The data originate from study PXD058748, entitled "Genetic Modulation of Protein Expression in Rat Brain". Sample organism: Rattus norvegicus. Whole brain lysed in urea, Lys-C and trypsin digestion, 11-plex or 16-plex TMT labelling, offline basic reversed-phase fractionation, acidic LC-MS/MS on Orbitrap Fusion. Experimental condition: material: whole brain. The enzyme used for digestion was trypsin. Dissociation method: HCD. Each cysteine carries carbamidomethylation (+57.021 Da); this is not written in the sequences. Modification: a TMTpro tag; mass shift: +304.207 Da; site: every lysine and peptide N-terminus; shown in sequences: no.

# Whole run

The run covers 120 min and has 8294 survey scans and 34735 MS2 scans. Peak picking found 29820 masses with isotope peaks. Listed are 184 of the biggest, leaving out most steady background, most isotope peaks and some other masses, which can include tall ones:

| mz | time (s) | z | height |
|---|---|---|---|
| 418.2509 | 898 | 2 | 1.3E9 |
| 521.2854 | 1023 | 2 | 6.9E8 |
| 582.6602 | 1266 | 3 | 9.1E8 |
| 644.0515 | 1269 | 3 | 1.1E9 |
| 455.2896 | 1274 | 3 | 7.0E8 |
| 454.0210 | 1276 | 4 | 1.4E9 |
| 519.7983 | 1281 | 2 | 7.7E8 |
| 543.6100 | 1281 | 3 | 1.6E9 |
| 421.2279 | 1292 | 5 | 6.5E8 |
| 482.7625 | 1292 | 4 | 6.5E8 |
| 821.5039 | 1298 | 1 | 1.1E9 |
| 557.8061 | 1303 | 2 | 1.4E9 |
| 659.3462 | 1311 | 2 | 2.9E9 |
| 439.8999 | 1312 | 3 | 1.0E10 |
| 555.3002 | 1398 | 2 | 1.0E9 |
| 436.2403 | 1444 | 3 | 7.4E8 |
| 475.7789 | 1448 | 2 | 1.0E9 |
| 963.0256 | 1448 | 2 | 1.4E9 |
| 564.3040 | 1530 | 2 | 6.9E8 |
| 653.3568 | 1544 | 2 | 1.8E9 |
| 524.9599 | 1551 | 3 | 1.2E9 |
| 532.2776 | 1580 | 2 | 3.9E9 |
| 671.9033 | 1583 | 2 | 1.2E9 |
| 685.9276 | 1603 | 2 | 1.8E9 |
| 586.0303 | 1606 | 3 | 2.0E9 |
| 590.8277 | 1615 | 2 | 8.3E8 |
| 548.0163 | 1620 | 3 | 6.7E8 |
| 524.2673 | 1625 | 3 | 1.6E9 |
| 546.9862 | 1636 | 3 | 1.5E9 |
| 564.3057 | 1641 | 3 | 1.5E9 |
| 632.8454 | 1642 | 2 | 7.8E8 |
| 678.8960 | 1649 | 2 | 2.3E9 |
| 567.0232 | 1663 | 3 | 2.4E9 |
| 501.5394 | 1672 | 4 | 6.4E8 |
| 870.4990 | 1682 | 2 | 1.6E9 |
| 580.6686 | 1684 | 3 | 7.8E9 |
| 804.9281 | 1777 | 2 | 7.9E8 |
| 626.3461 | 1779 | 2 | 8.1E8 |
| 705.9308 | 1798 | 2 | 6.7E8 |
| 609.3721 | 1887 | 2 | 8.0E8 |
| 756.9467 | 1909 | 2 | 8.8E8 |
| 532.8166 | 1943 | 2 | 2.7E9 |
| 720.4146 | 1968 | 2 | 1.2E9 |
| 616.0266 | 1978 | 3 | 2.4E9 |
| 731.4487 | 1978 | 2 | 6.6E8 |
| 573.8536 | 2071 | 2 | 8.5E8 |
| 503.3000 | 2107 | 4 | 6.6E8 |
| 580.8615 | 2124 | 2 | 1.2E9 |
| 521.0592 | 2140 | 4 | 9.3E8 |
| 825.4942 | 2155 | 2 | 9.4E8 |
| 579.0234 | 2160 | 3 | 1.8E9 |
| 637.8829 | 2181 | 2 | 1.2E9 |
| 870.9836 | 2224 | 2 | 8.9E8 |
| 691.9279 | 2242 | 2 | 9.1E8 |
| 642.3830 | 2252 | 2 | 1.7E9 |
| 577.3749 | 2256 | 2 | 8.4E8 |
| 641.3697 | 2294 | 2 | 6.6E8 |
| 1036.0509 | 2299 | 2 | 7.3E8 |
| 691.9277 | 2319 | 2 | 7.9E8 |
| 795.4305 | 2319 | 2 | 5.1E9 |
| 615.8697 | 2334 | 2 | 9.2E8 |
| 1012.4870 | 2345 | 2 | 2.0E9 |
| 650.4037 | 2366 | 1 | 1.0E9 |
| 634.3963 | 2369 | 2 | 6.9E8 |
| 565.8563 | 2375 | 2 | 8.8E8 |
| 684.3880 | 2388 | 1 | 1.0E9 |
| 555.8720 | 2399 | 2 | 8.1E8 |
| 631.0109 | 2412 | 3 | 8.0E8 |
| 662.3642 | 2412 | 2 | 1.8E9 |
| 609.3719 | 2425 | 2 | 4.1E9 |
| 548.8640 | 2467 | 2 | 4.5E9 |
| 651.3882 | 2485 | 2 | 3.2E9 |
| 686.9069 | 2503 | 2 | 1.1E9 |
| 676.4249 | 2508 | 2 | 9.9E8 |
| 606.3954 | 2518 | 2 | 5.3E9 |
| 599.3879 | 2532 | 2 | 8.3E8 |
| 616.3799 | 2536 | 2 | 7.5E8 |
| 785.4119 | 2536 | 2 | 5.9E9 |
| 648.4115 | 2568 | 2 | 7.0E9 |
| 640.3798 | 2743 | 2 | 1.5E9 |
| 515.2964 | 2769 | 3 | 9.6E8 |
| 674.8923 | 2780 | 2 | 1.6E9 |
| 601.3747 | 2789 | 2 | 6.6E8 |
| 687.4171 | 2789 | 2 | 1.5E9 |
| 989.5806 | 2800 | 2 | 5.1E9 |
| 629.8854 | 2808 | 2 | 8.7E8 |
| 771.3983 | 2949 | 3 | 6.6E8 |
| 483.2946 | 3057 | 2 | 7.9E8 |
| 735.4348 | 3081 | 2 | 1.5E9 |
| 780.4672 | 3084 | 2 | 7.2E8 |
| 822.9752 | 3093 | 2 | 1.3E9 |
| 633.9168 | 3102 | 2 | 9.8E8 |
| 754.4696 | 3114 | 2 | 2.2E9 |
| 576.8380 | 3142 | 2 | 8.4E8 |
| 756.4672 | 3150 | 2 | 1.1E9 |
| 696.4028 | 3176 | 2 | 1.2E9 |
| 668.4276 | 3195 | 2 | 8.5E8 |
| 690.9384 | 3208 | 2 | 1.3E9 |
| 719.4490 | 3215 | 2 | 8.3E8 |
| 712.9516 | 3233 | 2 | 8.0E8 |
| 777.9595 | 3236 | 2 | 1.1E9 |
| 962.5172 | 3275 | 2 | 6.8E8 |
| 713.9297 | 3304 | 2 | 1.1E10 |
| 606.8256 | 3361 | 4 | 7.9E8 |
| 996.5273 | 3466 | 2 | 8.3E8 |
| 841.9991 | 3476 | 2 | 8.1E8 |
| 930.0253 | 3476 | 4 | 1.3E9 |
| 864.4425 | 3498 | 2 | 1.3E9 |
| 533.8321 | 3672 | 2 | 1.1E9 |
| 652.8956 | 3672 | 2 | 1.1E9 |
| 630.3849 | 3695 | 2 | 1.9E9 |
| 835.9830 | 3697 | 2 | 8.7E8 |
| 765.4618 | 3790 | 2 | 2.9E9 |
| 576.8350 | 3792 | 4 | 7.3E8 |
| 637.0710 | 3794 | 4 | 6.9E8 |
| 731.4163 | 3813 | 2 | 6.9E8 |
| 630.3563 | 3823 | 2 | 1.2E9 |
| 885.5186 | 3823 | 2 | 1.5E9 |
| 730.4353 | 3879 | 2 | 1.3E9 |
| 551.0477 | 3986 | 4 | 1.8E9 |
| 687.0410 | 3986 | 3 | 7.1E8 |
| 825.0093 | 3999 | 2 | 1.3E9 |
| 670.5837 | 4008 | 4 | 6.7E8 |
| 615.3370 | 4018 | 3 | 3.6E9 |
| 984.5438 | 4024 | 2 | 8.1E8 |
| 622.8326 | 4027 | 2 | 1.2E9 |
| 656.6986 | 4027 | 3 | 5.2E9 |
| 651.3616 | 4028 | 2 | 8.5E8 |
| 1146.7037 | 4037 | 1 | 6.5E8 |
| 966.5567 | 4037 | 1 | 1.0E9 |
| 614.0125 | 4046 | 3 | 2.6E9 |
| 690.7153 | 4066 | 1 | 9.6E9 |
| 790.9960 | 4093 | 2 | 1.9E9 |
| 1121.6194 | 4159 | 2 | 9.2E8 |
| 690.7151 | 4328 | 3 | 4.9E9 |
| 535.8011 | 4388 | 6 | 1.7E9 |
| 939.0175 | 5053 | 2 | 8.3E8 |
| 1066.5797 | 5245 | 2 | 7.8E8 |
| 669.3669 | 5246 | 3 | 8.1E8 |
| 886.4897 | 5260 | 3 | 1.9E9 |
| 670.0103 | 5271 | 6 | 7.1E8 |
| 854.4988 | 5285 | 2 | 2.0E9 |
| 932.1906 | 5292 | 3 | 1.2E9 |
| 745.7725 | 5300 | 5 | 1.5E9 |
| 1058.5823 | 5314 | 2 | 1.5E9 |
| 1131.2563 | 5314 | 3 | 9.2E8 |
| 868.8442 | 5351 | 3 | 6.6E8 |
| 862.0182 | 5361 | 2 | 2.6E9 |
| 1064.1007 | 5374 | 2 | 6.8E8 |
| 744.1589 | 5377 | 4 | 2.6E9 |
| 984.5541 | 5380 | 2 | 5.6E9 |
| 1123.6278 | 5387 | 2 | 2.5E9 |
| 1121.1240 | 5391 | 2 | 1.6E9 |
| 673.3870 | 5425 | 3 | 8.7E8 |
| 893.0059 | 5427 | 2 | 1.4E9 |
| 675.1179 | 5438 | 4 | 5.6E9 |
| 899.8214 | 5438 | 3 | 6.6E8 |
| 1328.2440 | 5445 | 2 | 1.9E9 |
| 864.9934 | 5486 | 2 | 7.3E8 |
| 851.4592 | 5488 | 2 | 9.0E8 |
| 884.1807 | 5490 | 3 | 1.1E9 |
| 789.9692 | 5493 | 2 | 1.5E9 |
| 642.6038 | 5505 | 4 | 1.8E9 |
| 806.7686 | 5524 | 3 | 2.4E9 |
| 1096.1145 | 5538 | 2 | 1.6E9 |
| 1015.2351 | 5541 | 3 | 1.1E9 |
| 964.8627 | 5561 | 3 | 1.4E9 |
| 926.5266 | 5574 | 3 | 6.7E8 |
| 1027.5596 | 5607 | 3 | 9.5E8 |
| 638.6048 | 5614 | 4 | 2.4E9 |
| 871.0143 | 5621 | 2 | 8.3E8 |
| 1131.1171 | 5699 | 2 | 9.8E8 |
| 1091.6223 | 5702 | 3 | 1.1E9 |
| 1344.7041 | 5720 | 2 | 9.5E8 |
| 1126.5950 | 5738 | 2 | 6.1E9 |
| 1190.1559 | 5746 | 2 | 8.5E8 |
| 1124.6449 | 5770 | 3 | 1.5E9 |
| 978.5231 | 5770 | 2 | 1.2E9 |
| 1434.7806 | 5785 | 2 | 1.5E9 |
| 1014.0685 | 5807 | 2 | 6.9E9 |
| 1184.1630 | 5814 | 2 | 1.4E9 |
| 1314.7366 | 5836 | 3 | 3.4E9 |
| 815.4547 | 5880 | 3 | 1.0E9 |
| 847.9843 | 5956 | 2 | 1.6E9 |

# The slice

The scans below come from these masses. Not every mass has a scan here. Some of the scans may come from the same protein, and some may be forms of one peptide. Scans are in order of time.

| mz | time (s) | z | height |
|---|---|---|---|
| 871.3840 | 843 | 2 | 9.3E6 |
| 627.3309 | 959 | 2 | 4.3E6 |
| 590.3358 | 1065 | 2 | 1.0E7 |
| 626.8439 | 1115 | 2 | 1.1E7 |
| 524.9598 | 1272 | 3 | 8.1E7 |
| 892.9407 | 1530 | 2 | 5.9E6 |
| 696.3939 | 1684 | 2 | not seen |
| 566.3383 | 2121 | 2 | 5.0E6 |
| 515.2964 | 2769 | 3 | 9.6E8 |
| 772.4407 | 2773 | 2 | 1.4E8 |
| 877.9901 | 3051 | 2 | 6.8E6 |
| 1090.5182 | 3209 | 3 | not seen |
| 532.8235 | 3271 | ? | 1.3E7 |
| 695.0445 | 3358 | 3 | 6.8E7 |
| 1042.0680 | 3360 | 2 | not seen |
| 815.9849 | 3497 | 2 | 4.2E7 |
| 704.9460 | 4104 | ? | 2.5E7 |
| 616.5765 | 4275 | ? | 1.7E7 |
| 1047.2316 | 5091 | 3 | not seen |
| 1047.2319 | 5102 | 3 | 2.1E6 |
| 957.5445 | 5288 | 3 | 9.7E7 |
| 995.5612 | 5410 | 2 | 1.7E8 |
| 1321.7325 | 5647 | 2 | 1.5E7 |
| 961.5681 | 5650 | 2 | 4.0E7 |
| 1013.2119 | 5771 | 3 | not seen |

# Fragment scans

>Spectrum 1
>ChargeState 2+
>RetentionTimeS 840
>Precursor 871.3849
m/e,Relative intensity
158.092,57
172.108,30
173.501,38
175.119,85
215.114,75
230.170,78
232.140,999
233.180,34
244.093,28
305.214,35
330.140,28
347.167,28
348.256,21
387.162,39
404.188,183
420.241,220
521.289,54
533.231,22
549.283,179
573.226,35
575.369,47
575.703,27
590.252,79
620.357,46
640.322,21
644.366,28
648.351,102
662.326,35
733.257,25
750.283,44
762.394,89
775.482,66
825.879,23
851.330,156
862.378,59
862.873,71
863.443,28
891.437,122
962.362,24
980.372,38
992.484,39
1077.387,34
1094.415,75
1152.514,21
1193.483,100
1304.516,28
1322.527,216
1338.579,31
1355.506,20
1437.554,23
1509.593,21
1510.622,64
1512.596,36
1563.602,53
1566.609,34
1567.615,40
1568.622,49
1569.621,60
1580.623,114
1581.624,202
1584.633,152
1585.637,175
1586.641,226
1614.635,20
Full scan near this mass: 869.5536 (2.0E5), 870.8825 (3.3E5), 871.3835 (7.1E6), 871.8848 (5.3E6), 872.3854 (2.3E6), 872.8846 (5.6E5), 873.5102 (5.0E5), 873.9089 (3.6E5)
Call: DEVNETCGEGDGR
Conf.: high, 99%
Source protein: a variant or close relative of Arf-GAP with GTPase, ANK repeat and PH domain-containing protein 3 (Agap3, A0A0G2K2D4)
Explained peaks: 232.140 y2; 420.241 b1; 1322.527 y12; 404.188 y4; 549.283 b2; 851.330 y8; 891.437 b5; 648.351 b3; 1193.483 y11; 762.394 b4; 175.119 y1; 590.252 y6; 215.114 y2-NH3; 1094.415 y10; 862.873 parent-NH3^2+; 1510.622 b11; 862.378 parent-H2O^2+; 158.092 y1-NH3; 521.289 a2; 620.357 a3; 750.283 y7; 992.484 b6; 387.162 y4-NH3; 980.372 y9; 305.214 cleaved tag; 573.226 y6-NH3; 1077.387 y10-NH3; 1338.579 b9; 330.140 y3-NH3; 347.167 y3; 1304.516 y12-H2O; 863.443 a5; 244.093 int NE; 733.257 y7-NH3; 962.362 y9-H2O; 533.231 y5; 1152.514 b7

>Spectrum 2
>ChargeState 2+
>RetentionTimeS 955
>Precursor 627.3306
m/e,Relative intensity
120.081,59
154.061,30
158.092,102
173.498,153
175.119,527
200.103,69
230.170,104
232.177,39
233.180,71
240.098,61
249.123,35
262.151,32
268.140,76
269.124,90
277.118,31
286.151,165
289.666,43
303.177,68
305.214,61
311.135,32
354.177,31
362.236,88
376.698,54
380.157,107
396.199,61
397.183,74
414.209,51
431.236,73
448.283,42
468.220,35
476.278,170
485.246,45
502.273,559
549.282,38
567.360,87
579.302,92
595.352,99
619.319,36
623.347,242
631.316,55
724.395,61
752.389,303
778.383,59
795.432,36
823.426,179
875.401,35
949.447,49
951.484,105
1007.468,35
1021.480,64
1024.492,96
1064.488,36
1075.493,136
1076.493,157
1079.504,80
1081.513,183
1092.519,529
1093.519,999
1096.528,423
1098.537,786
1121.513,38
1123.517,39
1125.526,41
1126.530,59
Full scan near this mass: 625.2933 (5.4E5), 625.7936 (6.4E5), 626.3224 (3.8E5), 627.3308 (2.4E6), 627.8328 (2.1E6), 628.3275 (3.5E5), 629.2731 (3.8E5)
Call: GNFEAQQR
Conf.: high, 99%
Source protein: Hermansky-Pudlak syndrome 5 protein homolog (Saa4, Q7TMC3)
Explained peaks: 502.273 y4; 175.119 y1; 752.389 b4; 623.347 b3; 823.426 b5; 476.278 b2; 286.151 y2-NH3; 951.484 b6; 158.092 y1-NH3; 595.352 a3; 362.236 b1; 431.236 y3; 303.177 y2; 305.214 cleaved tag; 724.395 a4; 120.081 immonium F; 778.383 y6; 631.316 y5; 414.209 y3-NH3; 485.246 y4-NH3; 448.283 a2; 795.432 a5; 875.401 y7-NH3

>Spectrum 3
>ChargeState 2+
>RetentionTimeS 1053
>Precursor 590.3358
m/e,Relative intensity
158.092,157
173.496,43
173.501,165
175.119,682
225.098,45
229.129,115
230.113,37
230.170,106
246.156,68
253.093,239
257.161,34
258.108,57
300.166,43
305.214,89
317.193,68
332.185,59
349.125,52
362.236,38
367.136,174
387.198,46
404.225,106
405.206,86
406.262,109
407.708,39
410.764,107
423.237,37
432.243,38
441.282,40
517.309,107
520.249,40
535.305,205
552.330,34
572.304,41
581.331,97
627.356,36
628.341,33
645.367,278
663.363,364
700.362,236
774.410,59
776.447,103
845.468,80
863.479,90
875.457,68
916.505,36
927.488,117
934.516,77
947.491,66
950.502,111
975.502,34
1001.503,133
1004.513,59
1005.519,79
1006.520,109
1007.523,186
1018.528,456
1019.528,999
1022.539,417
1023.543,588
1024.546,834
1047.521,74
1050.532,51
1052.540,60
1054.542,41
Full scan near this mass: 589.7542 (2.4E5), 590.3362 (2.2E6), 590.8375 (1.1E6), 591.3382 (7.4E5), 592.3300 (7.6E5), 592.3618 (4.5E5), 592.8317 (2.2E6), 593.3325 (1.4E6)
Call: TEQLSAAR
Conf.: high, 99%
Source protein: Spectrin beta chain (LOC314251, A6HCB4)
Explained peaks: 175.119 y1; 663.363 b3; 645.367 y6; 535.305 b2; 158.092 y1-NH3; 229.129 y2-NH3; 406.262 b1; 517.309 y5; 404.225 y4; 776.447 b4; 581.331 parent-H2O^2+; 863.479 b5; 305.214 cleaved tag; 845.468 b5-H2O; 934.516 b6; 246.156 y2; 317.193 y3; 774.410 y7; 387.198 y4-NH3; 300.166 y3-NH3; 230.113 int SAA; 916.505 b6-H2O; 627.356 y6-H2O; 628.341 y6-NH3

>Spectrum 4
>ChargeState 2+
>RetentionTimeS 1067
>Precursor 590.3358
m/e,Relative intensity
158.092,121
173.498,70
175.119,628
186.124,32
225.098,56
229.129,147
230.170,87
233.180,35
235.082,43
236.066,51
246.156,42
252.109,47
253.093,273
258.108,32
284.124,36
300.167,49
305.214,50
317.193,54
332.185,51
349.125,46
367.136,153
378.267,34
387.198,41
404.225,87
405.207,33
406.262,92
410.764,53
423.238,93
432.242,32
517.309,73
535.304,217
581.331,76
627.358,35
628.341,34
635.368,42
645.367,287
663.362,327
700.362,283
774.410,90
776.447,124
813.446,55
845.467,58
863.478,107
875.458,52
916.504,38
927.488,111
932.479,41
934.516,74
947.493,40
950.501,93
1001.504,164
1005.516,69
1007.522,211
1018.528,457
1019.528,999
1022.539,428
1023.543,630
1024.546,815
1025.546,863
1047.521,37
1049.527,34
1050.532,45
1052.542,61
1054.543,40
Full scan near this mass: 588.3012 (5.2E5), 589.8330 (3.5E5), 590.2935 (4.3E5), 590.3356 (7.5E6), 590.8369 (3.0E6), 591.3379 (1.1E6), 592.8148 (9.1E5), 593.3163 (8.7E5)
The same precursor as scan 3 and at about the same time. The peaks in common include scan 3's b6, y1, y2, y3, y4, y5, y6 and y7.
Call: TEQLSAAR
Conf.: high, 99%
Source protein: Spectrin beta chain (LOC314251, A6HCB4)
Explained peaks: 175.119 y1; 663.362 b3; 645.367 y6; 535.304 b2; 229.129 y2-NH3; 776.447 b4; 158.092 y1-NH3; 863.478 b5; 406.262 b1; 774.410 y7; 404.225 y4; 581.331 parent-H2O^2+; 934.516 b6; 517.309 y5; 845.467 b5-H2O; 317.193 y3; 305.214 cleaved tag; 300.167 y3-NH3; 635.368 a3; 246.156 y2; 387.198 y4-NH3; 916.504 b6-H2O; 627.358 y6-H2O; 628.341 y6-NH3; 378.267 a1

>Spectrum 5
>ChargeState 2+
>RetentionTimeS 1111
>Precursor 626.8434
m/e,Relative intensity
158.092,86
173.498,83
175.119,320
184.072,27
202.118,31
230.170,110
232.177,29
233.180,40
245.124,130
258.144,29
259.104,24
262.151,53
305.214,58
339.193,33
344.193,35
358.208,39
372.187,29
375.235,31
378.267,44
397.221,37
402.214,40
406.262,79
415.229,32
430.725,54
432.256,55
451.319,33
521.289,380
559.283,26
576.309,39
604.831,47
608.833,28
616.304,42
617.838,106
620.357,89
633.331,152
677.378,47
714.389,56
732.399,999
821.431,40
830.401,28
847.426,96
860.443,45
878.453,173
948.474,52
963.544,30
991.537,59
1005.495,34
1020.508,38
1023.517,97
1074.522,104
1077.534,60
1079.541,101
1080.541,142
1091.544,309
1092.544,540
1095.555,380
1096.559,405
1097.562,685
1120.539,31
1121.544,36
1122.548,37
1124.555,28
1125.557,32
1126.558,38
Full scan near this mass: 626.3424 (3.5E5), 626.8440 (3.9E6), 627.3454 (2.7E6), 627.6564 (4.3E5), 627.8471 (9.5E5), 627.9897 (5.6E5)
Call: TDVGGSGLSR
Conf.: high, 99%
Source protein: Isobutyryl-CoA dehydrogenase, mitochondrial (Acad8, A0A8I5ZQL5)
Explained peaks: 732.399 y8; 521.289 b2; 175.119 y1; 878.453 b7; 633.331 y7; 245.124 y2-NH3; 617.838 parent-H2O^2+; 847.426 y9; 620.357 b3; 158.092 y1-NH3; 406.262 b1; 991.537 b8; 305.214 cleaved tag; 714.389 y8-H2O; 432.256 y4; 262.151 y2; 677.378 b4; 860.443 b7-H2O; 378.267 a1; 616.304 y7-NH3; 821.431 b6; 576.309 y6; 358.208 y3-NH3; 415.229 y4-NH3; 375.235 y3; 963.544 a8; 258.144 int SGL; 830.401 y9-NH3; 559.283 y6-NH3; 259.104 int GGSG

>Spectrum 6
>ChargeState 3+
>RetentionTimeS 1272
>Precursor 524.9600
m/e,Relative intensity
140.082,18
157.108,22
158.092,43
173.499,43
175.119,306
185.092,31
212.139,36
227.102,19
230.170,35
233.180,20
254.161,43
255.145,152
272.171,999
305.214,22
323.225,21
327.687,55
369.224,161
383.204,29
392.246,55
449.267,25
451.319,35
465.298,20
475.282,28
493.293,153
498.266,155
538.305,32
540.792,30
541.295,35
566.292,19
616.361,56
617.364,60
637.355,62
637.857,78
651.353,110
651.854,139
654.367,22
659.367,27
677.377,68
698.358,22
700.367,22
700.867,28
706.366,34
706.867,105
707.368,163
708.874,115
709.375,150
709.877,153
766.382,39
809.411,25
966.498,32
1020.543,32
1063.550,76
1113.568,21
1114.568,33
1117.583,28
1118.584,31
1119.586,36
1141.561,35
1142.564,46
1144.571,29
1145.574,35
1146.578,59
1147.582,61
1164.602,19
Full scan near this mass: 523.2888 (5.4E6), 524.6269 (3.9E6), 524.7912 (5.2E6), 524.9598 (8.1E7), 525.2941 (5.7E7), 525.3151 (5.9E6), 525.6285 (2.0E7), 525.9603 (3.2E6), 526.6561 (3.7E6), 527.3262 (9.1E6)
Call: STPSLERPEPR
Conf.: high, 99%
Source protein: IQ motif and SEC7 domain-containing protein 1 (Iqsec1, A0A0G2JUG7)
Explained peaks: 272.171 y2; 175.119 y1; 498.266 y4; 493.293 b2; 255.145 y2-NH3; 651.854 b9^2+ isotope; 651.353 b9^2+; 1063.550 y9-NH3; 677.377 b4; 327.687 y5^2+; 392.246 b1; 254.161 y2-H2O; 158.092 y1-NH3; 766.382 y6-NH3; 541.295 y9^2+ isotope; 966.498 y8-NH3; 538.305 b7^2+; 185.092 int PS; 540.792 y9^2+; 383.204 y3-H2O; 475.282 b2-H2O; 659.367 b4-H2O; 157.108 y1-H2O; 654.367 y5; 305.214 cleaved tag; 465.298 a2; 1164.602 y10-NH3; 227.102 int PE

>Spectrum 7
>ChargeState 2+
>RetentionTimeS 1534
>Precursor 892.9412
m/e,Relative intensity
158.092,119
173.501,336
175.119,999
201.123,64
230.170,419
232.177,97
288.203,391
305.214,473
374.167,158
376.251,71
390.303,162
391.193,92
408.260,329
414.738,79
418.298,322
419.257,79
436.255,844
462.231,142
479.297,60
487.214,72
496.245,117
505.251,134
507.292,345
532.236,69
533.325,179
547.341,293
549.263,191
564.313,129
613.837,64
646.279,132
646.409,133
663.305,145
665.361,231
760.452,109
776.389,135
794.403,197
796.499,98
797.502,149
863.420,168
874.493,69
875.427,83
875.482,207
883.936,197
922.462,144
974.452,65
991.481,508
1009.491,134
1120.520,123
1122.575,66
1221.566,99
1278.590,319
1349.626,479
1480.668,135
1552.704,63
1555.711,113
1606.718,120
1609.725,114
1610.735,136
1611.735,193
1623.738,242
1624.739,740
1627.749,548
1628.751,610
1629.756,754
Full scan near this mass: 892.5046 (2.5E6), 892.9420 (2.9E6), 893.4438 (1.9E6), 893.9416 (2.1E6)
Call: MAGTEQSLNSASER
Conf.: high, 99%
Source protein: Laminin subunit beta-2 (Lamb2, P15800)
Explained peaks: 175.119 y1; 436.255 b1; 991.481 y9; 1349.626 y13; 305.214 cleaved tag; 507.292 b2; 408.260 a1; 1278.590 y12; 665.361 b4; 794.403 b5; 883.936 parent-H2O^2+; 549.263 y5; 863.420 y8; 374.167 y3-NH3; 663.305 y6; 922.462 b6; 462.231 y4; 776.389 y7; 1009.491 b7; 646.279 y6-NH3; 564.313 b3; 1120.520 y10; 158.092 y1-NH3; 496.245 y9^2+; 1221.566 y11; 391.193 y3; 532.236 y5-NH3; 1122.575 b8; 974.452 y9-NH3; 201.123 int SL; 479.297 a2

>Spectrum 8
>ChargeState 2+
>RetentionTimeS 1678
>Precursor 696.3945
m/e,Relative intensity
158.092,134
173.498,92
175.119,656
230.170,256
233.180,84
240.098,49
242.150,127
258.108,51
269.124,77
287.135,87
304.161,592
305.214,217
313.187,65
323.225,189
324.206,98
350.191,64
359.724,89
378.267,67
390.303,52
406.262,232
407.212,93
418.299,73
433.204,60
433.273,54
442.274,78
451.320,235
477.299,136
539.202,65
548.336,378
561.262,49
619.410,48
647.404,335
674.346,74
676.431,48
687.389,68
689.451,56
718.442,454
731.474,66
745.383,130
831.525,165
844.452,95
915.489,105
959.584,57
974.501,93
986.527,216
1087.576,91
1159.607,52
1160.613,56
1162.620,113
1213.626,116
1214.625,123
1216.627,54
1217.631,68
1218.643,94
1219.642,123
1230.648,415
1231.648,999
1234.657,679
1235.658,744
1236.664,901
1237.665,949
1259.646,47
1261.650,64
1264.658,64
Call: TAAVALQEER
Conf.: high, 99%
Source protein: Isobutyryl-CoA dehydrogenase, mitochondrial (Acad8, A0A8I5ZQL5)
Explained peaks: 175.119 y1; 304.161 y2; 718.442 b5; 548.336 b3; 647.404 b4; 406.262 b1; 305.214 cleaved tag; 986.527 y9; 831.525 b6; 477.299 b2; 158.092 y1-NH3; 745.383 y6; 242.150 int AAV; 915.489 y8; 844.452 y7; 287.135 y2-NH3; 674.346 y5; 687.389 parent-H2O^2+; 378.267 a1; 313.187 int ALQ; 433.204 y3; 959.584 b7; 561.262 y4; 619.410 a4

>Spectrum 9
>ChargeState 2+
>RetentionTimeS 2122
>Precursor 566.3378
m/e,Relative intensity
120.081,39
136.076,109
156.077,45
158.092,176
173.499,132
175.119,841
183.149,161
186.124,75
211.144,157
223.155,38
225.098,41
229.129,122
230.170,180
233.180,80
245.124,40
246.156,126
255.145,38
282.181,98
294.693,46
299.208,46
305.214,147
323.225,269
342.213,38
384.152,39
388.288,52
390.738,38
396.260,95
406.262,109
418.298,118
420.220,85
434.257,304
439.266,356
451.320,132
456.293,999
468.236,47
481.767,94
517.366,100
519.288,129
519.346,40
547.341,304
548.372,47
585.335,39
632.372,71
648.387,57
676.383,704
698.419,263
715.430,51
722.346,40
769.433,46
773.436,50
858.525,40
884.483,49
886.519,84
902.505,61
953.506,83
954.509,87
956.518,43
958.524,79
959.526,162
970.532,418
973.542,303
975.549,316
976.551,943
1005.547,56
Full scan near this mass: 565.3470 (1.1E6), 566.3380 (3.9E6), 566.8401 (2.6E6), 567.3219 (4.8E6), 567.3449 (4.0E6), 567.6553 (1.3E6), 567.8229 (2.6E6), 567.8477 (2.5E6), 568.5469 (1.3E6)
Call: not identified

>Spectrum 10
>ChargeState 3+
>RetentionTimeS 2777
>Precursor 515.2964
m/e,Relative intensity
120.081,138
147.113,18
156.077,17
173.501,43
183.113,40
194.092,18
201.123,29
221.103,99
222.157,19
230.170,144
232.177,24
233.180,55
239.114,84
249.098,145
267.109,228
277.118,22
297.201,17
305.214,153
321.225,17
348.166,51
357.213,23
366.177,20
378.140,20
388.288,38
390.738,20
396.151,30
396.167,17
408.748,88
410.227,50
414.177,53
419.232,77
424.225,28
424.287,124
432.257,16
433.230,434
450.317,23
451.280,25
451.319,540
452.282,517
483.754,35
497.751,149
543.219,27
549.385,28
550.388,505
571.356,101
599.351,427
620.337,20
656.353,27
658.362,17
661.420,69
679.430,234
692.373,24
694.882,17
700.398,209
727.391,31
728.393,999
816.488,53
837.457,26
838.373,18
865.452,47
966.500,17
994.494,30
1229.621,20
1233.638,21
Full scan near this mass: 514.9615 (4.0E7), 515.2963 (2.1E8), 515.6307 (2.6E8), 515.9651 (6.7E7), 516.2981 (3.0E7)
Call: FFEHEVK
Conf.: high, 99%
Source protein: ATPase H+ transporting V0 subunit D1 (Atp6v0d1, F7FFW7)
Explained peaks: 728.393 b3; 451.319 y1; 452.282 b1; 550.388 y2; 433.230 b4^2+; 599.351 b2; 679.430 y3; 267.109 int EH; 700.398 a3; 305.214 cleaved tag; 497.751 b5^2+; 249.098 int EH-H2O; 120.081 immonium F; 424.287 a1; 571.356 a2; 408.748 y4^2+; 239.114 int EH-CO; 661.420 y3-H2O; 816.488 y4; 414.177 int FEH; 348.166 int HEV-H2O; 865.452 b4; 994.494 b5; 396.151 int EHE; 424.225 b4-H2O^2+; 543.219 int FEHE; 837.457 a4; 277.118 int FE; 378.140 int EHE-H2O; 366.177 int HEV; 966.500 a5; 396.167 int FEH-H2O

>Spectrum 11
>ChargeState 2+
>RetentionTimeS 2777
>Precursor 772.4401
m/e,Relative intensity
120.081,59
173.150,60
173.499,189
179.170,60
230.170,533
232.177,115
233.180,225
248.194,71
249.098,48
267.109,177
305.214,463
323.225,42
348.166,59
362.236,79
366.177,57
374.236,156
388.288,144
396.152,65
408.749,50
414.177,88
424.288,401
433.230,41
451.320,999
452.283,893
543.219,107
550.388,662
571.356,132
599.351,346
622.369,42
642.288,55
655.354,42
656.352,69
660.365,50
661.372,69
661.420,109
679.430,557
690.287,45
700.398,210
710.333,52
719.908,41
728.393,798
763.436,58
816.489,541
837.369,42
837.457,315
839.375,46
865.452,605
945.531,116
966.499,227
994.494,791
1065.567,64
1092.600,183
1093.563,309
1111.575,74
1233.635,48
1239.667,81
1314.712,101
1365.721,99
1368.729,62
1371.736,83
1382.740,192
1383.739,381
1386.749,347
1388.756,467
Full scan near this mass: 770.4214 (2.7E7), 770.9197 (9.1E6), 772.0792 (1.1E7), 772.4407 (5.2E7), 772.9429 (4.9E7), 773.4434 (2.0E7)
Same neutral mass as scan 10, at another charge and at about the same time. The peaks in common include scan 10's b4, b4^2+, b5, y1, y2, y3, y4 and y4^2+.
Call: FFEHEVK
Conf.: high, 99%
Source protein: ATPase H+ transporting V0 subunit D1 (Atp6v0d1, F7FFW7)
Explained peaks: 451.320 y1; 452.283 b1; 728.393 b3; 994.494 b5; 550.388 y2; 865.452 b4; 679.430 y3; 816.489 y4; 305.214 cleaved tag; 424.288 a1; 599.351 b2; 837.457 a4; 1093.563 b6; 966.499 a5; 700.398 a3; 1092.600 y6; 267.109 int EH; 571.356 a2; 945.531 y5; 661.420 y3-H2O; 543.219 int FEHE; 414.177 int FEH; 396.152 int EHE; 1065.567 a6; 120.081 immonium F; 348.166 int HEV-H2O; 763.436 parent-H2O^2+; 366.177 int HEV; 408.749 y4^2+; 249.098 int EH-H2O; 433.230 b4^2+

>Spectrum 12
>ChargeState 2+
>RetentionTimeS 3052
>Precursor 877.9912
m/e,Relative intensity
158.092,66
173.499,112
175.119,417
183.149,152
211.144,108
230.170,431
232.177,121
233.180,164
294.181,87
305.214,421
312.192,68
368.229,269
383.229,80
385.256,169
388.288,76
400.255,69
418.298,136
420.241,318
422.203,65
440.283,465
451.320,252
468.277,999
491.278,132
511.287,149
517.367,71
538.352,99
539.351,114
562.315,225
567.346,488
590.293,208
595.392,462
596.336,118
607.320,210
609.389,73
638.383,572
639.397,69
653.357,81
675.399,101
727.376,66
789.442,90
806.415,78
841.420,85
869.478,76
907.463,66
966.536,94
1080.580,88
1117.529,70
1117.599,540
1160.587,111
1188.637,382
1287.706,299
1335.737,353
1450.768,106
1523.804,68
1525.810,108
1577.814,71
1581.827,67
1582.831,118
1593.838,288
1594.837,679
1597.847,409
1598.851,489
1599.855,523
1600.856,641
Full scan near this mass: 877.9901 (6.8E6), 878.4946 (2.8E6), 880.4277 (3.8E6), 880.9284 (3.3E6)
Call: DAALNGQGEPIPLR
Conf.: high, 99%
Source protein: Bridge-like lipid transfer protein family member 3A (Bltp3a, A0A8I5ZTR4)
Explained peaks: 595.392 y5; 305.214 cleaved tag; 175.119 y1; 1335.737 y13; 420.241 b1; 368.229 y3-NH3; 562.315 b3; 385.256 y3; 491.278 b2; 1160.587 b9; 675.399 b4; 966.536 y9; 789.442 b5; 1080.580 y10; 869.478 parent-NH3^2+; 158.092 y1-NH3

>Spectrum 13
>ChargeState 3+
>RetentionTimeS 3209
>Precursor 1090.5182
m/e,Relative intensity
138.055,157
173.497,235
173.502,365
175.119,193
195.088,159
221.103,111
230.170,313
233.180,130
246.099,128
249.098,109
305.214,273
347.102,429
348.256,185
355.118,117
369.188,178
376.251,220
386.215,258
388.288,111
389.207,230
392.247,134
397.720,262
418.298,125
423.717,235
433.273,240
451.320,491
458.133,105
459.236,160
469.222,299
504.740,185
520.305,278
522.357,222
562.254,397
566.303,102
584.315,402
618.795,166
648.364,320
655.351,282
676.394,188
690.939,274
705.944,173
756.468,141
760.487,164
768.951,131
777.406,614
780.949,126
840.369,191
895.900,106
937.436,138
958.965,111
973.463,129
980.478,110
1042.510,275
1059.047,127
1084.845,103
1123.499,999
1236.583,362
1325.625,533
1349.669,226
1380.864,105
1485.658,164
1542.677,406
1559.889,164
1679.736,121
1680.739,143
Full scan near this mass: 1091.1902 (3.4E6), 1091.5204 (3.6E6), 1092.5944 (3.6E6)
Call: AGSQECADILIQHGCPGEGCGLAPTPNR
Conf.: high, 99%
Source protein: Arf-GAP with GTPase, ANK repeat and PH domain-containing protein 3 (Agap3, A0A0G2K2D4)
Explained peaks: 1123.499 b8; 777.406 b5; 1325.625 y13; 347.102 int CAD; 1542.677 y15; 584.315 y5; 1236.583 b9; 648.364 b4; 655.351 y6; 520.305 b3; 1042.510 y10; 305.214 cleaved tag; 386.215 y3; 433.273 b2; 1349.669 b10; 376.251 b1; 175.119 y1; 840.369 y16^2+; 348.256 a1; 369.188 y3-NH3; 1485.658 y14; 195.088 int HG; 1680.739 y16 isotope; 937.436 b6; 1679.736 y16; 355.118 int HGC; 1084.845 parent-NH3^3+; 566.303 y5-H2O

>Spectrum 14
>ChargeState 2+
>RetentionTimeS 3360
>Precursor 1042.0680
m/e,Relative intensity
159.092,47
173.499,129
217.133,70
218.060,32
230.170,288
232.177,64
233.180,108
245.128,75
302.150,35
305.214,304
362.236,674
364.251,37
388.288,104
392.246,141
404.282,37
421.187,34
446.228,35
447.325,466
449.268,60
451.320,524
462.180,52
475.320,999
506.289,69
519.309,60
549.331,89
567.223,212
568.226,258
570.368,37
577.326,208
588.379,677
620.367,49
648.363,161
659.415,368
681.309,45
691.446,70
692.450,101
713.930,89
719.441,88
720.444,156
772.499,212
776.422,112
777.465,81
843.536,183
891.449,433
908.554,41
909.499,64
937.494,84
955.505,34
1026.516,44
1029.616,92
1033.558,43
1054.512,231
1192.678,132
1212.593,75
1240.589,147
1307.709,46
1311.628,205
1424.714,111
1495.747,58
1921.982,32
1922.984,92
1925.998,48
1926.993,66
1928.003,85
Call: SGGAAQDYWALAHK
Conf.: high, 99%
Source protein: IQ motif and SEC7 domain-containing protein 1 (Iqsec1, A0A0G2JUG7)
Explained peaks: 588.379 y2; 451.320 y1; 891.449 b7; 659.415 y3; 305.214 cleaved tag; 1054.512 b8; 772.499 y4; 577.326 b4; 1311.628 b10; 843.536 y5; 648.363 b5; 1240.589 b9; 392.246 b1; 1192.678 y7; 776.422 b6; 1424.714 b11; 1029.616 y6; 549.331 a4; 1212.593 a9; 506.289 b3; 449.268 b2; 1495.747 b12; 620.367 a5; 159.092 immonium W; 1307.709 y8; 1026.516 a8; 1033.558 parent-NH3^2+; 570.368 y2-H2O; 364.251 a1; 421.187 int YWA

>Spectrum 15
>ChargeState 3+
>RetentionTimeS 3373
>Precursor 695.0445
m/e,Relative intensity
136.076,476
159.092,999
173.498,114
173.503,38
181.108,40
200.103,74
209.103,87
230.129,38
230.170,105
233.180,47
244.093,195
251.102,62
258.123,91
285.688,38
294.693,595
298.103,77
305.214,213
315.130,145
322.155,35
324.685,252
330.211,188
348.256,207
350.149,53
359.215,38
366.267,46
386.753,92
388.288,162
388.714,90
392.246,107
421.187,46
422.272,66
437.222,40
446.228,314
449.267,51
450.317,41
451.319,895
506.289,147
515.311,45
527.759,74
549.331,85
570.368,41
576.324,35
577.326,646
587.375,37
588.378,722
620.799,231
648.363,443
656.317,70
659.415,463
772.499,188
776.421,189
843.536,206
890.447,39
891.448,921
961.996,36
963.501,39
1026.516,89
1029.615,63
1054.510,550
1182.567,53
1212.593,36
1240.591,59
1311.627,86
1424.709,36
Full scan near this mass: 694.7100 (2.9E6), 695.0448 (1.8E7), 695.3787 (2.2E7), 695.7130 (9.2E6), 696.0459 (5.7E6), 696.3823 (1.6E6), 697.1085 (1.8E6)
The same neutral mass as scan 14, in a different charge state and at about the same time. Recurring here: that scan's b10, b11, y1, y2, y3, y4, y5 and y6.
Call: SGGAAQDYWALAHK
Conf.: high, 99%
Source protein: IQ motif and SEC7 domain-containing protein 1 (Iqsec1, A0A0G2JUG7)
Explained peaks: 159.092 immonium W; 891.448 b7; 451.319 y1; 588.378 y2; 577.326 b4; 294.693 y2^2+; 1054.510 b8; 136.076 immonium Y; 659.415 y3; 648.363 b5; 305.214 cleaved tag; 843.536 y5; 244.093 int QD; 776.421 b6; 772.499 y4; 330.211 y3^2+; 506.289 b3; 315.130 int AQD; 392.246 b1; 386.753 y4^2+; 258.123 int WA; 1026.516 a8; 209.103 int AH; 1311.627 b10; 549.331 a4; 200.103 int AQ; 422.272 y5^2+; 1029.615 y6; 1240.591 b9; 350.149 int YW; 449.267 b2; 421.187 int YWA; 515.311 y6^2+; 570.368 y2-H2O; 181.108 int AH-CO; 230.129 int WA-CO; 1424.709 b11; 1212.593 a9; 322.155 int YW-CO

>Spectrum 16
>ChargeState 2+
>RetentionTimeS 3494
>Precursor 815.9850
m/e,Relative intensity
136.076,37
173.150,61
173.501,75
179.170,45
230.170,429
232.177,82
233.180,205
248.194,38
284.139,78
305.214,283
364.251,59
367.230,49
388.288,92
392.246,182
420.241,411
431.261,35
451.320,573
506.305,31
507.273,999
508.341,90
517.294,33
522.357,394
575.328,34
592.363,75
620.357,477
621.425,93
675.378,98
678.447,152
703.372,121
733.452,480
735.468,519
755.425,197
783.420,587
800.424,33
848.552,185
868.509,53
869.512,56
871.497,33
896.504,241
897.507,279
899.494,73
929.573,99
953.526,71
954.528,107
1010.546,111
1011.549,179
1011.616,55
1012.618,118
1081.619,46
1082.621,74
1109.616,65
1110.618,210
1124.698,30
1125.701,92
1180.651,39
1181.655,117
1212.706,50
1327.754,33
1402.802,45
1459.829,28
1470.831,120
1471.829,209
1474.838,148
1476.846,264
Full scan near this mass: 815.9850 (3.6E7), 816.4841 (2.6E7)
Call: SDLYIGGVAK
Conf.: high, 99%
Source protein: Neurexin-1 (Nrxn1, Q63372)
Explained peaks: 507.273 b2; 783.420 b4; 451.320 y1; 735.468 y5; 620.357 b3; 522.357 y2; 305.214 cleaved tag; 896.504 b5; 755.425 a4; 848.552 y6; 392.246 b1; 678.447 y4; 1010.546 b7; 621.425 y3; 592.363 a3; 953.526 b6; 1109.616 b8; 364.251 a1; 869.512 a5 isotope; 1011.616 y7; 868.509 a5; 1081.619 a8; 1180.651 b9; 136.076 immonium Y; 1124.698 y8

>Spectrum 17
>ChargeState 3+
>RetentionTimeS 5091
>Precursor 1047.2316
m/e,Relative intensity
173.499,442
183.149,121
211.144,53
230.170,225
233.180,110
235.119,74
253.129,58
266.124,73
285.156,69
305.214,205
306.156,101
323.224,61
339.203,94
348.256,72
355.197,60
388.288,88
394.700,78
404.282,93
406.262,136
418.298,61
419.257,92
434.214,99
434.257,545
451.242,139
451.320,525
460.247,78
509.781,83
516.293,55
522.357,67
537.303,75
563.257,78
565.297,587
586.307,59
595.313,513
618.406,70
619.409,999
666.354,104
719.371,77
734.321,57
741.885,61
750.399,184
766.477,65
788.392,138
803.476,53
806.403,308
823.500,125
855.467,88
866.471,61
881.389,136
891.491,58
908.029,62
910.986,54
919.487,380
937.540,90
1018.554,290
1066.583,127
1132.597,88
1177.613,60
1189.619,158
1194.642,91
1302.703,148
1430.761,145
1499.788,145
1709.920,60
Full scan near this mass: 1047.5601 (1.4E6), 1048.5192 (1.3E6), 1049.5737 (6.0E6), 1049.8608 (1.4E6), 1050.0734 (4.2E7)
Call: EMPGSLVNGLQPLPAHQENGFPAK
Conf.: high, 99%
Source protein: MAP7 domain-containing protein 1 (Map7d1, A0A8I5ZM56)
Explained peaks: 619.409 y3; 565.297 b2; 434.257 b1; 451.320 y1; 919.487 b6; 806.403 b5; 1018.554 b7; 305.214 cleaved tag; 750.399 y11^2+; 1189.619 b9; 1302.703 b10; 1499.788 y11; 1430.761 b11; 788.392 b5-H2O; 406.262 a1; 1066.583 y7; 823.500 y5; 183.149 int PL-CO; 666.354 y9^2+; 306.156 int PAH; 434.214 int PAHQ; 339.203 int LQP; 1194.642 y8; 937.540 y6; 1132.597 b8; 855.467 y13^2+; 563.257 int PAHQE; 719.371 b4; 537.303 a2; 266.124 int HQ; 285.156 int NGL; 522.357 y2; 766.477 y4; 741.885 y11-NH3^2+; 1709.920 y13; 1177.613 y8-NH3; 355.197 int PGSL; 891.491 a6; 516.293 int PLPAH; 910.986 y14-NH3^2+; 211.144 int PL

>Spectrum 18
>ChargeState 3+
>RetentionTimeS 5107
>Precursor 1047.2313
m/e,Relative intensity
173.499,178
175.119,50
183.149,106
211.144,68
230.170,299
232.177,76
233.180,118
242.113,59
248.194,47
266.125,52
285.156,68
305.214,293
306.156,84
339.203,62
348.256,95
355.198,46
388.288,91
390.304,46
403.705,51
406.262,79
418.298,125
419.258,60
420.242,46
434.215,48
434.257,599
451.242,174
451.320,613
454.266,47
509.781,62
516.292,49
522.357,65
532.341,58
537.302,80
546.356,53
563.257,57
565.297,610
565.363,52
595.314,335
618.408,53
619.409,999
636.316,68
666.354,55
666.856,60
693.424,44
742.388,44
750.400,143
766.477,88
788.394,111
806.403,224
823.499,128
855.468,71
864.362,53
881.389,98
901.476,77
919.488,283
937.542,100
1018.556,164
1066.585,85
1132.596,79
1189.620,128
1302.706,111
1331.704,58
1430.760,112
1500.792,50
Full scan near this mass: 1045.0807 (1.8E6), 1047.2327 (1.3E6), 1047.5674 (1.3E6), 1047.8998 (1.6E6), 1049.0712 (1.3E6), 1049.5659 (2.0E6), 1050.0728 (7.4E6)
Same precursor as scan 17 and at about the same time. Shared peaks include that scan's y3, y4, y5, y6, y7, y9^2+, y11^2+ and y13^2+.
Call: EMPGSLVNGLQPLPAHQENGFPAK
Conf.: high, 99%
Source protein: MAP7 domain-containing protein 1 (Map7d1, A0A8I5ZM56)
Explained peaks: 619.409 y3; 451.320 y1; 565.297 b2; 434.257 b1; 305.214 cleaved tag; 919.488 b6; 806.403 b5; 1018.556 b7; 750.400 y11^2+; 823.499 y5; 1189.620 b9; 1430.760 b11; 788.394 b5-H2O; 1302.706 b10; 183.149 int PL-CO; 937.542 y6; 766.477 y4; 1066.585 y7; 306.156 int PAH; 537.302 a2; 1132.596 b8; 406.262 a1; 901.476 b6-H2O; 855.468 y13^2+; 285.156 int NGL; 211.144 int PL; 522.357 y2; 339.203 int LQP; 666.856 y9^2+ isotope; 242.113 int PGS; 1331.704 y9; 563.257 int PAHQE; 666.354 y9^2+; 266.125 int HQ; 516.292 int PLPAH; 434.215 int PAHQ; 454.266 int PGSLV; 355.198 int PGSL

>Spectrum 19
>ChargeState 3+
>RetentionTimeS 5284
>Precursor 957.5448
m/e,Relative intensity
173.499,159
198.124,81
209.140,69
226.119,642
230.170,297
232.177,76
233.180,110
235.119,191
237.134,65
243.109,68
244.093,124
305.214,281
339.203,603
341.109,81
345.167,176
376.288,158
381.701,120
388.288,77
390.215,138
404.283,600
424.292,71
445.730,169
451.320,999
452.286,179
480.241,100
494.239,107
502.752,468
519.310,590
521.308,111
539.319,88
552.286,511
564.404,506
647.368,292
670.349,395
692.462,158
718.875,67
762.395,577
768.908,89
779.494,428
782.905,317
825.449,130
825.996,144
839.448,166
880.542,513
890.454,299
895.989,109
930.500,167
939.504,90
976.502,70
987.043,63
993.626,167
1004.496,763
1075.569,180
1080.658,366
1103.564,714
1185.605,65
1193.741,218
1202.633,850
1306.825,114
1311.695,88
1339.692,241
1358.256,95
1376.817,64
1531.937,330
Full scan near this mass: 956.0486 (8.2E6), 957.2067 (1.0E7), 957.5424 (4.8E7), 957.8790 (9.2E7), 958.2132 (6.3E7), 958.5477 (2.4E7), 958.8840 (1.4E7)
Call: VDQDQNVVHPQLLSLTSQLK
Conf.: high, 99%
Source protein: Solute carrier family 12 member 5 (Slc12a5, Q63633)
Explained peaks: 451.320 y1; 1202.633 b8; 1004.496 b6; 1103.564 b7; 226.119 int PQ; 339.203 int PQL; 404.283 b1; 519.310 b2; 762.395 b4; 880.542 y5; 564.404 y2; 779.494 y4; 670.349 b9^2+; 1080.658 y7; 1531.937 y11; 782.905 b11^2+; 890.454 b5; 647.368 b3; 305.214 cleaved tag; 1339.692 b9; 1193.741 y8; 235.119 int HP; 1075.569 a7; 452.286 int PQLL; 993.626 y6; 930.500 b14-H2O^2+; 839.448 b12^2+; 692.462 y3; 376.288 a1; 825.996 y12-H2O^2+; 244.093 int DQ; 1306.825 y9; 895.989 b13^2+; 939.504 b14^2+; 539.319 int PQLLS; 1311.695 a9; 198.124 int PQ-CO; 976.502 a6; 209.140 int VH-CO; 243.109 int QN; 718.875 b10^2+; 1185.605 b8-NH3; 237.134 int VH; 987.043 b15-H2O^2+

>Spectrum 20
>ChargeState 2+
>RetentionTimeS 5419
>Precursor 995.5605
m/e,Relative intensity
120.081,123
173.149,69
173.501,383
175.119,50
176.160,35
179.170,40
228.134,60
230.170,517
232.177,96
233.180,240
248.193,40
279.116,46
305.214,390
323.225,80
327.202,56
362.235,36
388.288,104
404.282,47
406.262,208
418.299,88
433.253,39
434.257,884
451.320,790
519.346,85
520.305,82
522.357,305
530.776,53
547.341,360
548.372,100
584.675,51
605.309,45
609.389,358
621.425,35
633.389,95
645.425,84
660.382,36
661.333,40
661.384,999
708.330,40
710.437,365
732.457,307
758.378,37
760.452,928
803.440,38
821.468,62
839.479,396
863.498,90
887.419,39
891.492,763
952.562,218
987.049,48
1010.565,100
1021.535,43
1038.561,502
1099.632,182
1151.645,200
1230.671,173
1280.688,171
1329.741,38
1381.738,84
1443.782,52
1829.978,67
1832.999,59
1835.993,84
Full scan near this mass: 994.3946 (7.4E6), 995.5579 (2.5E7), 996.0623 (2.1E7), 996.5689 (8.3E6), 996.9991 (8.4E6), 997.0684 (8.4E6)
Call: ELNVMFIETSAK
Conf.: high, 99%
Source protein: Ras-related protein Rab-6A (Rab6a, Q9WVB1)
Explained peaks: 661.384 b3; 760.452 b4; 434.257 b1; 451.320 y1; 891.492 b5; 1038.561 b6; 839.479 y5; 305.214 cleaved tag; 710.437 y4; 547.341 b2; 609.389 y3; 732.457 a4; 522.357 y2; 952.562 y6; 406.262 a1; 1151.645 b7; 1099.632 y7; 1230.671 y8; 1280.688 b8; 120.081 immonium F; 1010.565 a6; 633.389 a3; 863.498 a5; 519.346 a2; 1381.738 b9; 821.468 y5-H2O; 228.134 int LN; 327.202 int LNV; 1443.782 y10; 987.049 parent-NH3^2+; 279.116 int MF; 1021.535 b6-NH3; 1329.741 y9

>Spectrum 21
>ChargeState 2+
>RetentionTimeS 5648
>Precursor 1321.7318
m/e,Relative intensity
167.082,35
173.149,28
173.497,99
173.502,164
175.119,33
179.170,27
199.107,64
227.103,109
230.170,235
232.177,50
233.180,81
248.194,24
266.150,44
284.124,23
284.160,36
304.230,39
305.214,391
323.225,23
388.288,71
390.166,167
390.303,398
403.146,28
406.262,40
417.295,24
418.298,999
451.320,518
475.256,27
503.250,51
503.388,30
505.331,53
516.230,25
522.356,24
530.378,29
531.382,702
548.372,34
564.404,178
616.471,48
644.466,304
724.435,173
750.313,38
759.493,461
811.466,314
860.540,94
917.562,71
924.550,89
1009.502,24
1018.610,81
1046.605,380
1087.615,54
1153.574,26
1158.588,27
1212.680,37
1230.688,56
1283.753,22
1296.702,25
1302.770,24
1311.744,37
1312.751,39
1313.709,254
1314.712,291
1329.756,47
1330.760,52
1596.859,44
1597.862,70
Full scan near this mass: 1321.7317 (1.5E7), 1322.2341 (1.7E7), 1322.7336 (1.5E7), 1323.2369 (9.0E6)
Call: ILIDTGEPSVPEYISCLK
Conf.: high, 99%
Source protein: Endoribonuclease LACTB2 (Lactb2, Q561R9)
Explained peaks: 418.298 b1; 531.382 b2; 451.320 y1; 759.493 b4; 390.303 a1; 305.214 cleaved tag; 1046.605 b7; 811.466 y4; 644.466 b3; 1314.712 y8 isotope; 1313.709 y8; 564.404 y2; 724.435 y3; 390.166 int PEY; 227.103 int EP; 860.540 b5; 924.550 y5; 1018.610 a7; 917.562 b6; 1597.862 y11 isotope; 199.107 int EP-CO; 1230.688 b9; 1087.615 y6; 1330.760 b10 isotope; 503.250 int PEYI; 616.471 a3; 1329.756 b10; 266.150 int PSV-H2O; 1596.859 y11; 1312.751 b10-H2O isotope; 750.313 int PEYISC; 1212.680 b9-H2O; 1311.744 b10-H2O; 284.160 int PSV; 503.388 a2; 403.146 int DTGE; 284.124 int GEP

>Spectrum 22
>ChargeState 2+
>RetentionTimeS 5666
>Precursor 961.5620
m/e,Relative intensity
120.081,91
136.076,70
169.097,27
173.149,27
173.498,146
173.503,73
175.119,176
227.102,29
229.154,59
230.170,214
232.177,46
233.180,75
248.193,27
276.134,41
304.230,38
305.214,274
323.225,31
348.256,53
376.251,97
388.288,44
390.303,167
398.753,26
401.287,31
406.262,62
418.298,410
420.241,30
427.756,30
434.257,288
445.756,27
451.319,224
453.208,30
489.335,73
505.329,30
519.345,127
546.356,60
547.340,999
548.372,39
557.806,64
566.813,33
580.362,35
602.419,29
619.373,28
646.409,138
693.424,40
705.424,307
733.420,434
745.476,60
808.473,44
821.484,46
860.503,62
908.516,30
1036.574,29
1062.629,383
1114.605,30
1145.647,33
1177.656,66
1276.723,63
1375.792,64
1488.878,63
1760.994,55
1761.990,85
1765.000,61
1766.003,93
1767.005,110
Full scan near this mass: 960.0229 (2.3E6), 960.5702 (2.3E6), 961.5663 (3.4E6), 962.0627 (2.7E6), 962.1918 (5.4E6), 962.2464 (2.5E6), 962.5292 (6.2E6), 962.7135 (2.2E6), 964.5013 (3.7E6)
Call: EIVVDGQSYLLLIR
Conf.: high, 99%
Source protein: Arf-GAP with GTPase, ANK repeat and PH domain-containing protein 3 (Agap3, A0A0G2K2D4)
Explained peaks: 547.340 b2; 1062.629 y9; 434.257 b1; 305.214 cleaved tag; 175.119 y1; 646.409 b3; 519.345 a2; 136.076 immonium Y; 1177.656 y10; 1375.792 y12; 1276.723 y11; 1488.878 y13; 860.503 b5; 406.262 a1; 745.476 b4; 401.287 y3; 1114.605 b8-H2O

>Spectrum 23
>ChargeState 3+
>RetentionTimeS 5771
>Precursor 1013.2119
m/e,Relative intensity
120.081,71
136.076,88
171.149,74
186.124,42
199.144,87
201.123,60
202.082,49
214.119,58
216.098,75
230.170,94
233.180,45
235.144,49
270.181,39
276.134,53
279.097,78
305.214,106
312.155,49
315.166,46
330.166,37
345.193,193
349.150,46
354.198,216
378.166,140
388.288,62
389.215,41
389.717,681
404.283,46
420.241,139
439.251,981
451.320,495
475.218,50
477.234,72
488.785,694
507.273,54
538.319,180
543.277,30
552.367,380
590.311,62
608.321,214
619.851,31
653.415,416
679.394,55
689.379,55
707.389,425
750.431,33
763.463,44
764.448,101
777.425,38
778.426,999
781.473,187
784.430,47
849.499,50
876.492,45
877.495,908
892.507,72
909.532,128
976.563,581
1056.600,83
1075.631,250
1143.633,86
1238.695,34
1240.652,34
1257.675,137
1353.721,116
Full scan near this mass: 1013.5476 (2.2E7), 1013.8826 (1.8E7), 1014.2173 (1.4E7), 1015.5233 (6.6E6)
Call: DSTVAVVVYDITNVNSFQQTTK
Conf.: high, 99%
Source protein: Ras-related protein Rab-6A (Rab6a, Q9WVB1)
Explained peaks: 778.426 b5; 877.495 b6; 976.563 b7; 451.320 y1; 707.389 b4; 653.415 y3; 552.367 y2; 1075.631 b8; 608.321 b3; 781.473 y4; 378.166 int VYD; 420.241 b1; 1257.675 y8; 909.532 y5; 1353.721 b10; 305.214 cleaved tag; 764.448 y4-NH3; 136.076 immonium Y; 199.144 int VV; 1143.633 y7; 1056.600 y6; 279.097 int YD; 216.098 int TN; 171.149 int VV-CO; 892.507 y5-NH3; 477.234 int VVYD; 120.081 immonium F; 590.311 b3-H2O; 201.123 int TV; 214.119 int NV; 679.394 a4; 689.379 b4-H2O; 507.273 b2; 276.134 int FQ; 849.499 a6; 202.082 int NS; 312.155 int DIT-H2O; 349.150 int NSF; 315.166 int TNV; 763.463 y4-H2O; 186.124 int NV-CO; 270.181 int VAV; 330.166 int DIT; 1240.652 y8-NH3; 1238.695 b9; 750.431 a5

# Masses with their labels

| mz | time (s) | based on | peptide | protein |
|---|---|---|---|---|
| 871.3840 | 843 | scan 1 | DEVNETCGEGDGR | a variant or close relative of Agap3 |
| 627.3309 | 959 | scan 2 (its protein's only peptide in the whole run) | GNFEAQQR | Saa4 (rests on one peptide) |
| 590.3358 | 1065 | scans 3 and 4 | TEQLSAAR | Spectrin beta chain (A6HCB4) |
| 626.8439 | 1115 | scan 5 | TDVGGSGLSR | Acad8 |
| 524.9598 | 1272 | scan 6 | STPSLERPEPR | Iqsec1 |
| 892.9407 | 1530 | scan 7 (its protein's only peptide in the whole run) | MAGTEQSLNSASER | Lamb2 (rests on one peptide) |
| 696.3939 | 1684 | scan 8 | TAAVALQEER | Acad8 |
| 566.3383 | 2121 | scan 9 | unknown | - |
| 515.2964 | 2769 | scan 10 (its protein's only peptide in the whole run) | FFEHEVK | Atp6v0d1 (rests on one peptide) |
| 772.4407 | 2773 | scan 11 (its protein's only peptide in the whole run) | FFEHEVK | Atp6v0d1 (rests on one peptide) |
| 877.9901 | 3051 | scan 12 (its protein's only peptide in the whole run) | DAALNGQGEPIPLR | Bltp3a (rests on one peptide) |
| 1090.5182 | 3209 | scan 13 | AGSQECADILIQHGCPGEGCGLAPTPNR | Agap3 |
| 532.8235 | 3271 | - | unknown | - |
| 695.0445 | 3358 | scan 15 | SGGAAQDYWALAHK | Iqsec1 |
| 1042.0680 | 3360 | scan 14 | SGGAAQDYWALAHK | Iqsec1 |
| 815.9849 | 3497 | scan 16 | SDLYIGGVAK | Nrxn1 |
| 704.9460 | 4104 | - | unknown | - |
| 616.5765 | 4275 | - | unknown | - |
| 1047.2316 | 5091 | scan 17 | EMPGSLVNGLQPLPAHQENGFPAK | Map7d1 |
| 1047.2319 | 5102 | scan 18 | EMPGSLVNGLQPLPAHQENGFPAK | Map7d1 |
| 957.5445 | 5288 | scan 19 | VDQDQNVVHPQLLSLTSQLK | Slc12a5 |
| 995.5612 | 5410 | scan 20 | ELNVMFIETSAK | Rab6a |
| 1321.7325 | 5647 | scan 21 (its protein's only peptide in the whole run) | ILIDTGEPSVPEYISCLK | Lactb2 (rests on one peptide) |
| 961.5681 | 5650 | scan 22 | EIVVDGQSYLLLIR | Agap3 |
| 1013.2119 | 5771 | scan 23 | DSTVAVVVYDITNVNSFQQTTK | Rab6a |

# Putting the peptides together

- Scans 1, 13 and 22: 3 peptides of Arf-GAP with GTPase, ANK repeat and PH domain-containing protein 3 (Agap3, A0A0G2K2D4) or of its close relatives.
- Scans 5 and 8: 2 peptides of Isobutyryl-CoA dehydrogenase, mitochondrial (Acad8, A0A8I5ZQL5). These scans cover residues 91-100 and 333-342 of its 413 residues.
- Scans 6, 14 and 15: 2 peptides of IQ motif and SEC7 domain-containing protein 1 (Iqsec1, A0A0G2JUG7). These scans cover residues 335-348 and 360-370 of its 962 residues.
- Scans 20 and 23: 2 peptides of Ras-related protein Rab-6A (Rab6a, Q9WVB1). These scans cover residues 85-106 and 147-158 of its 208 residues.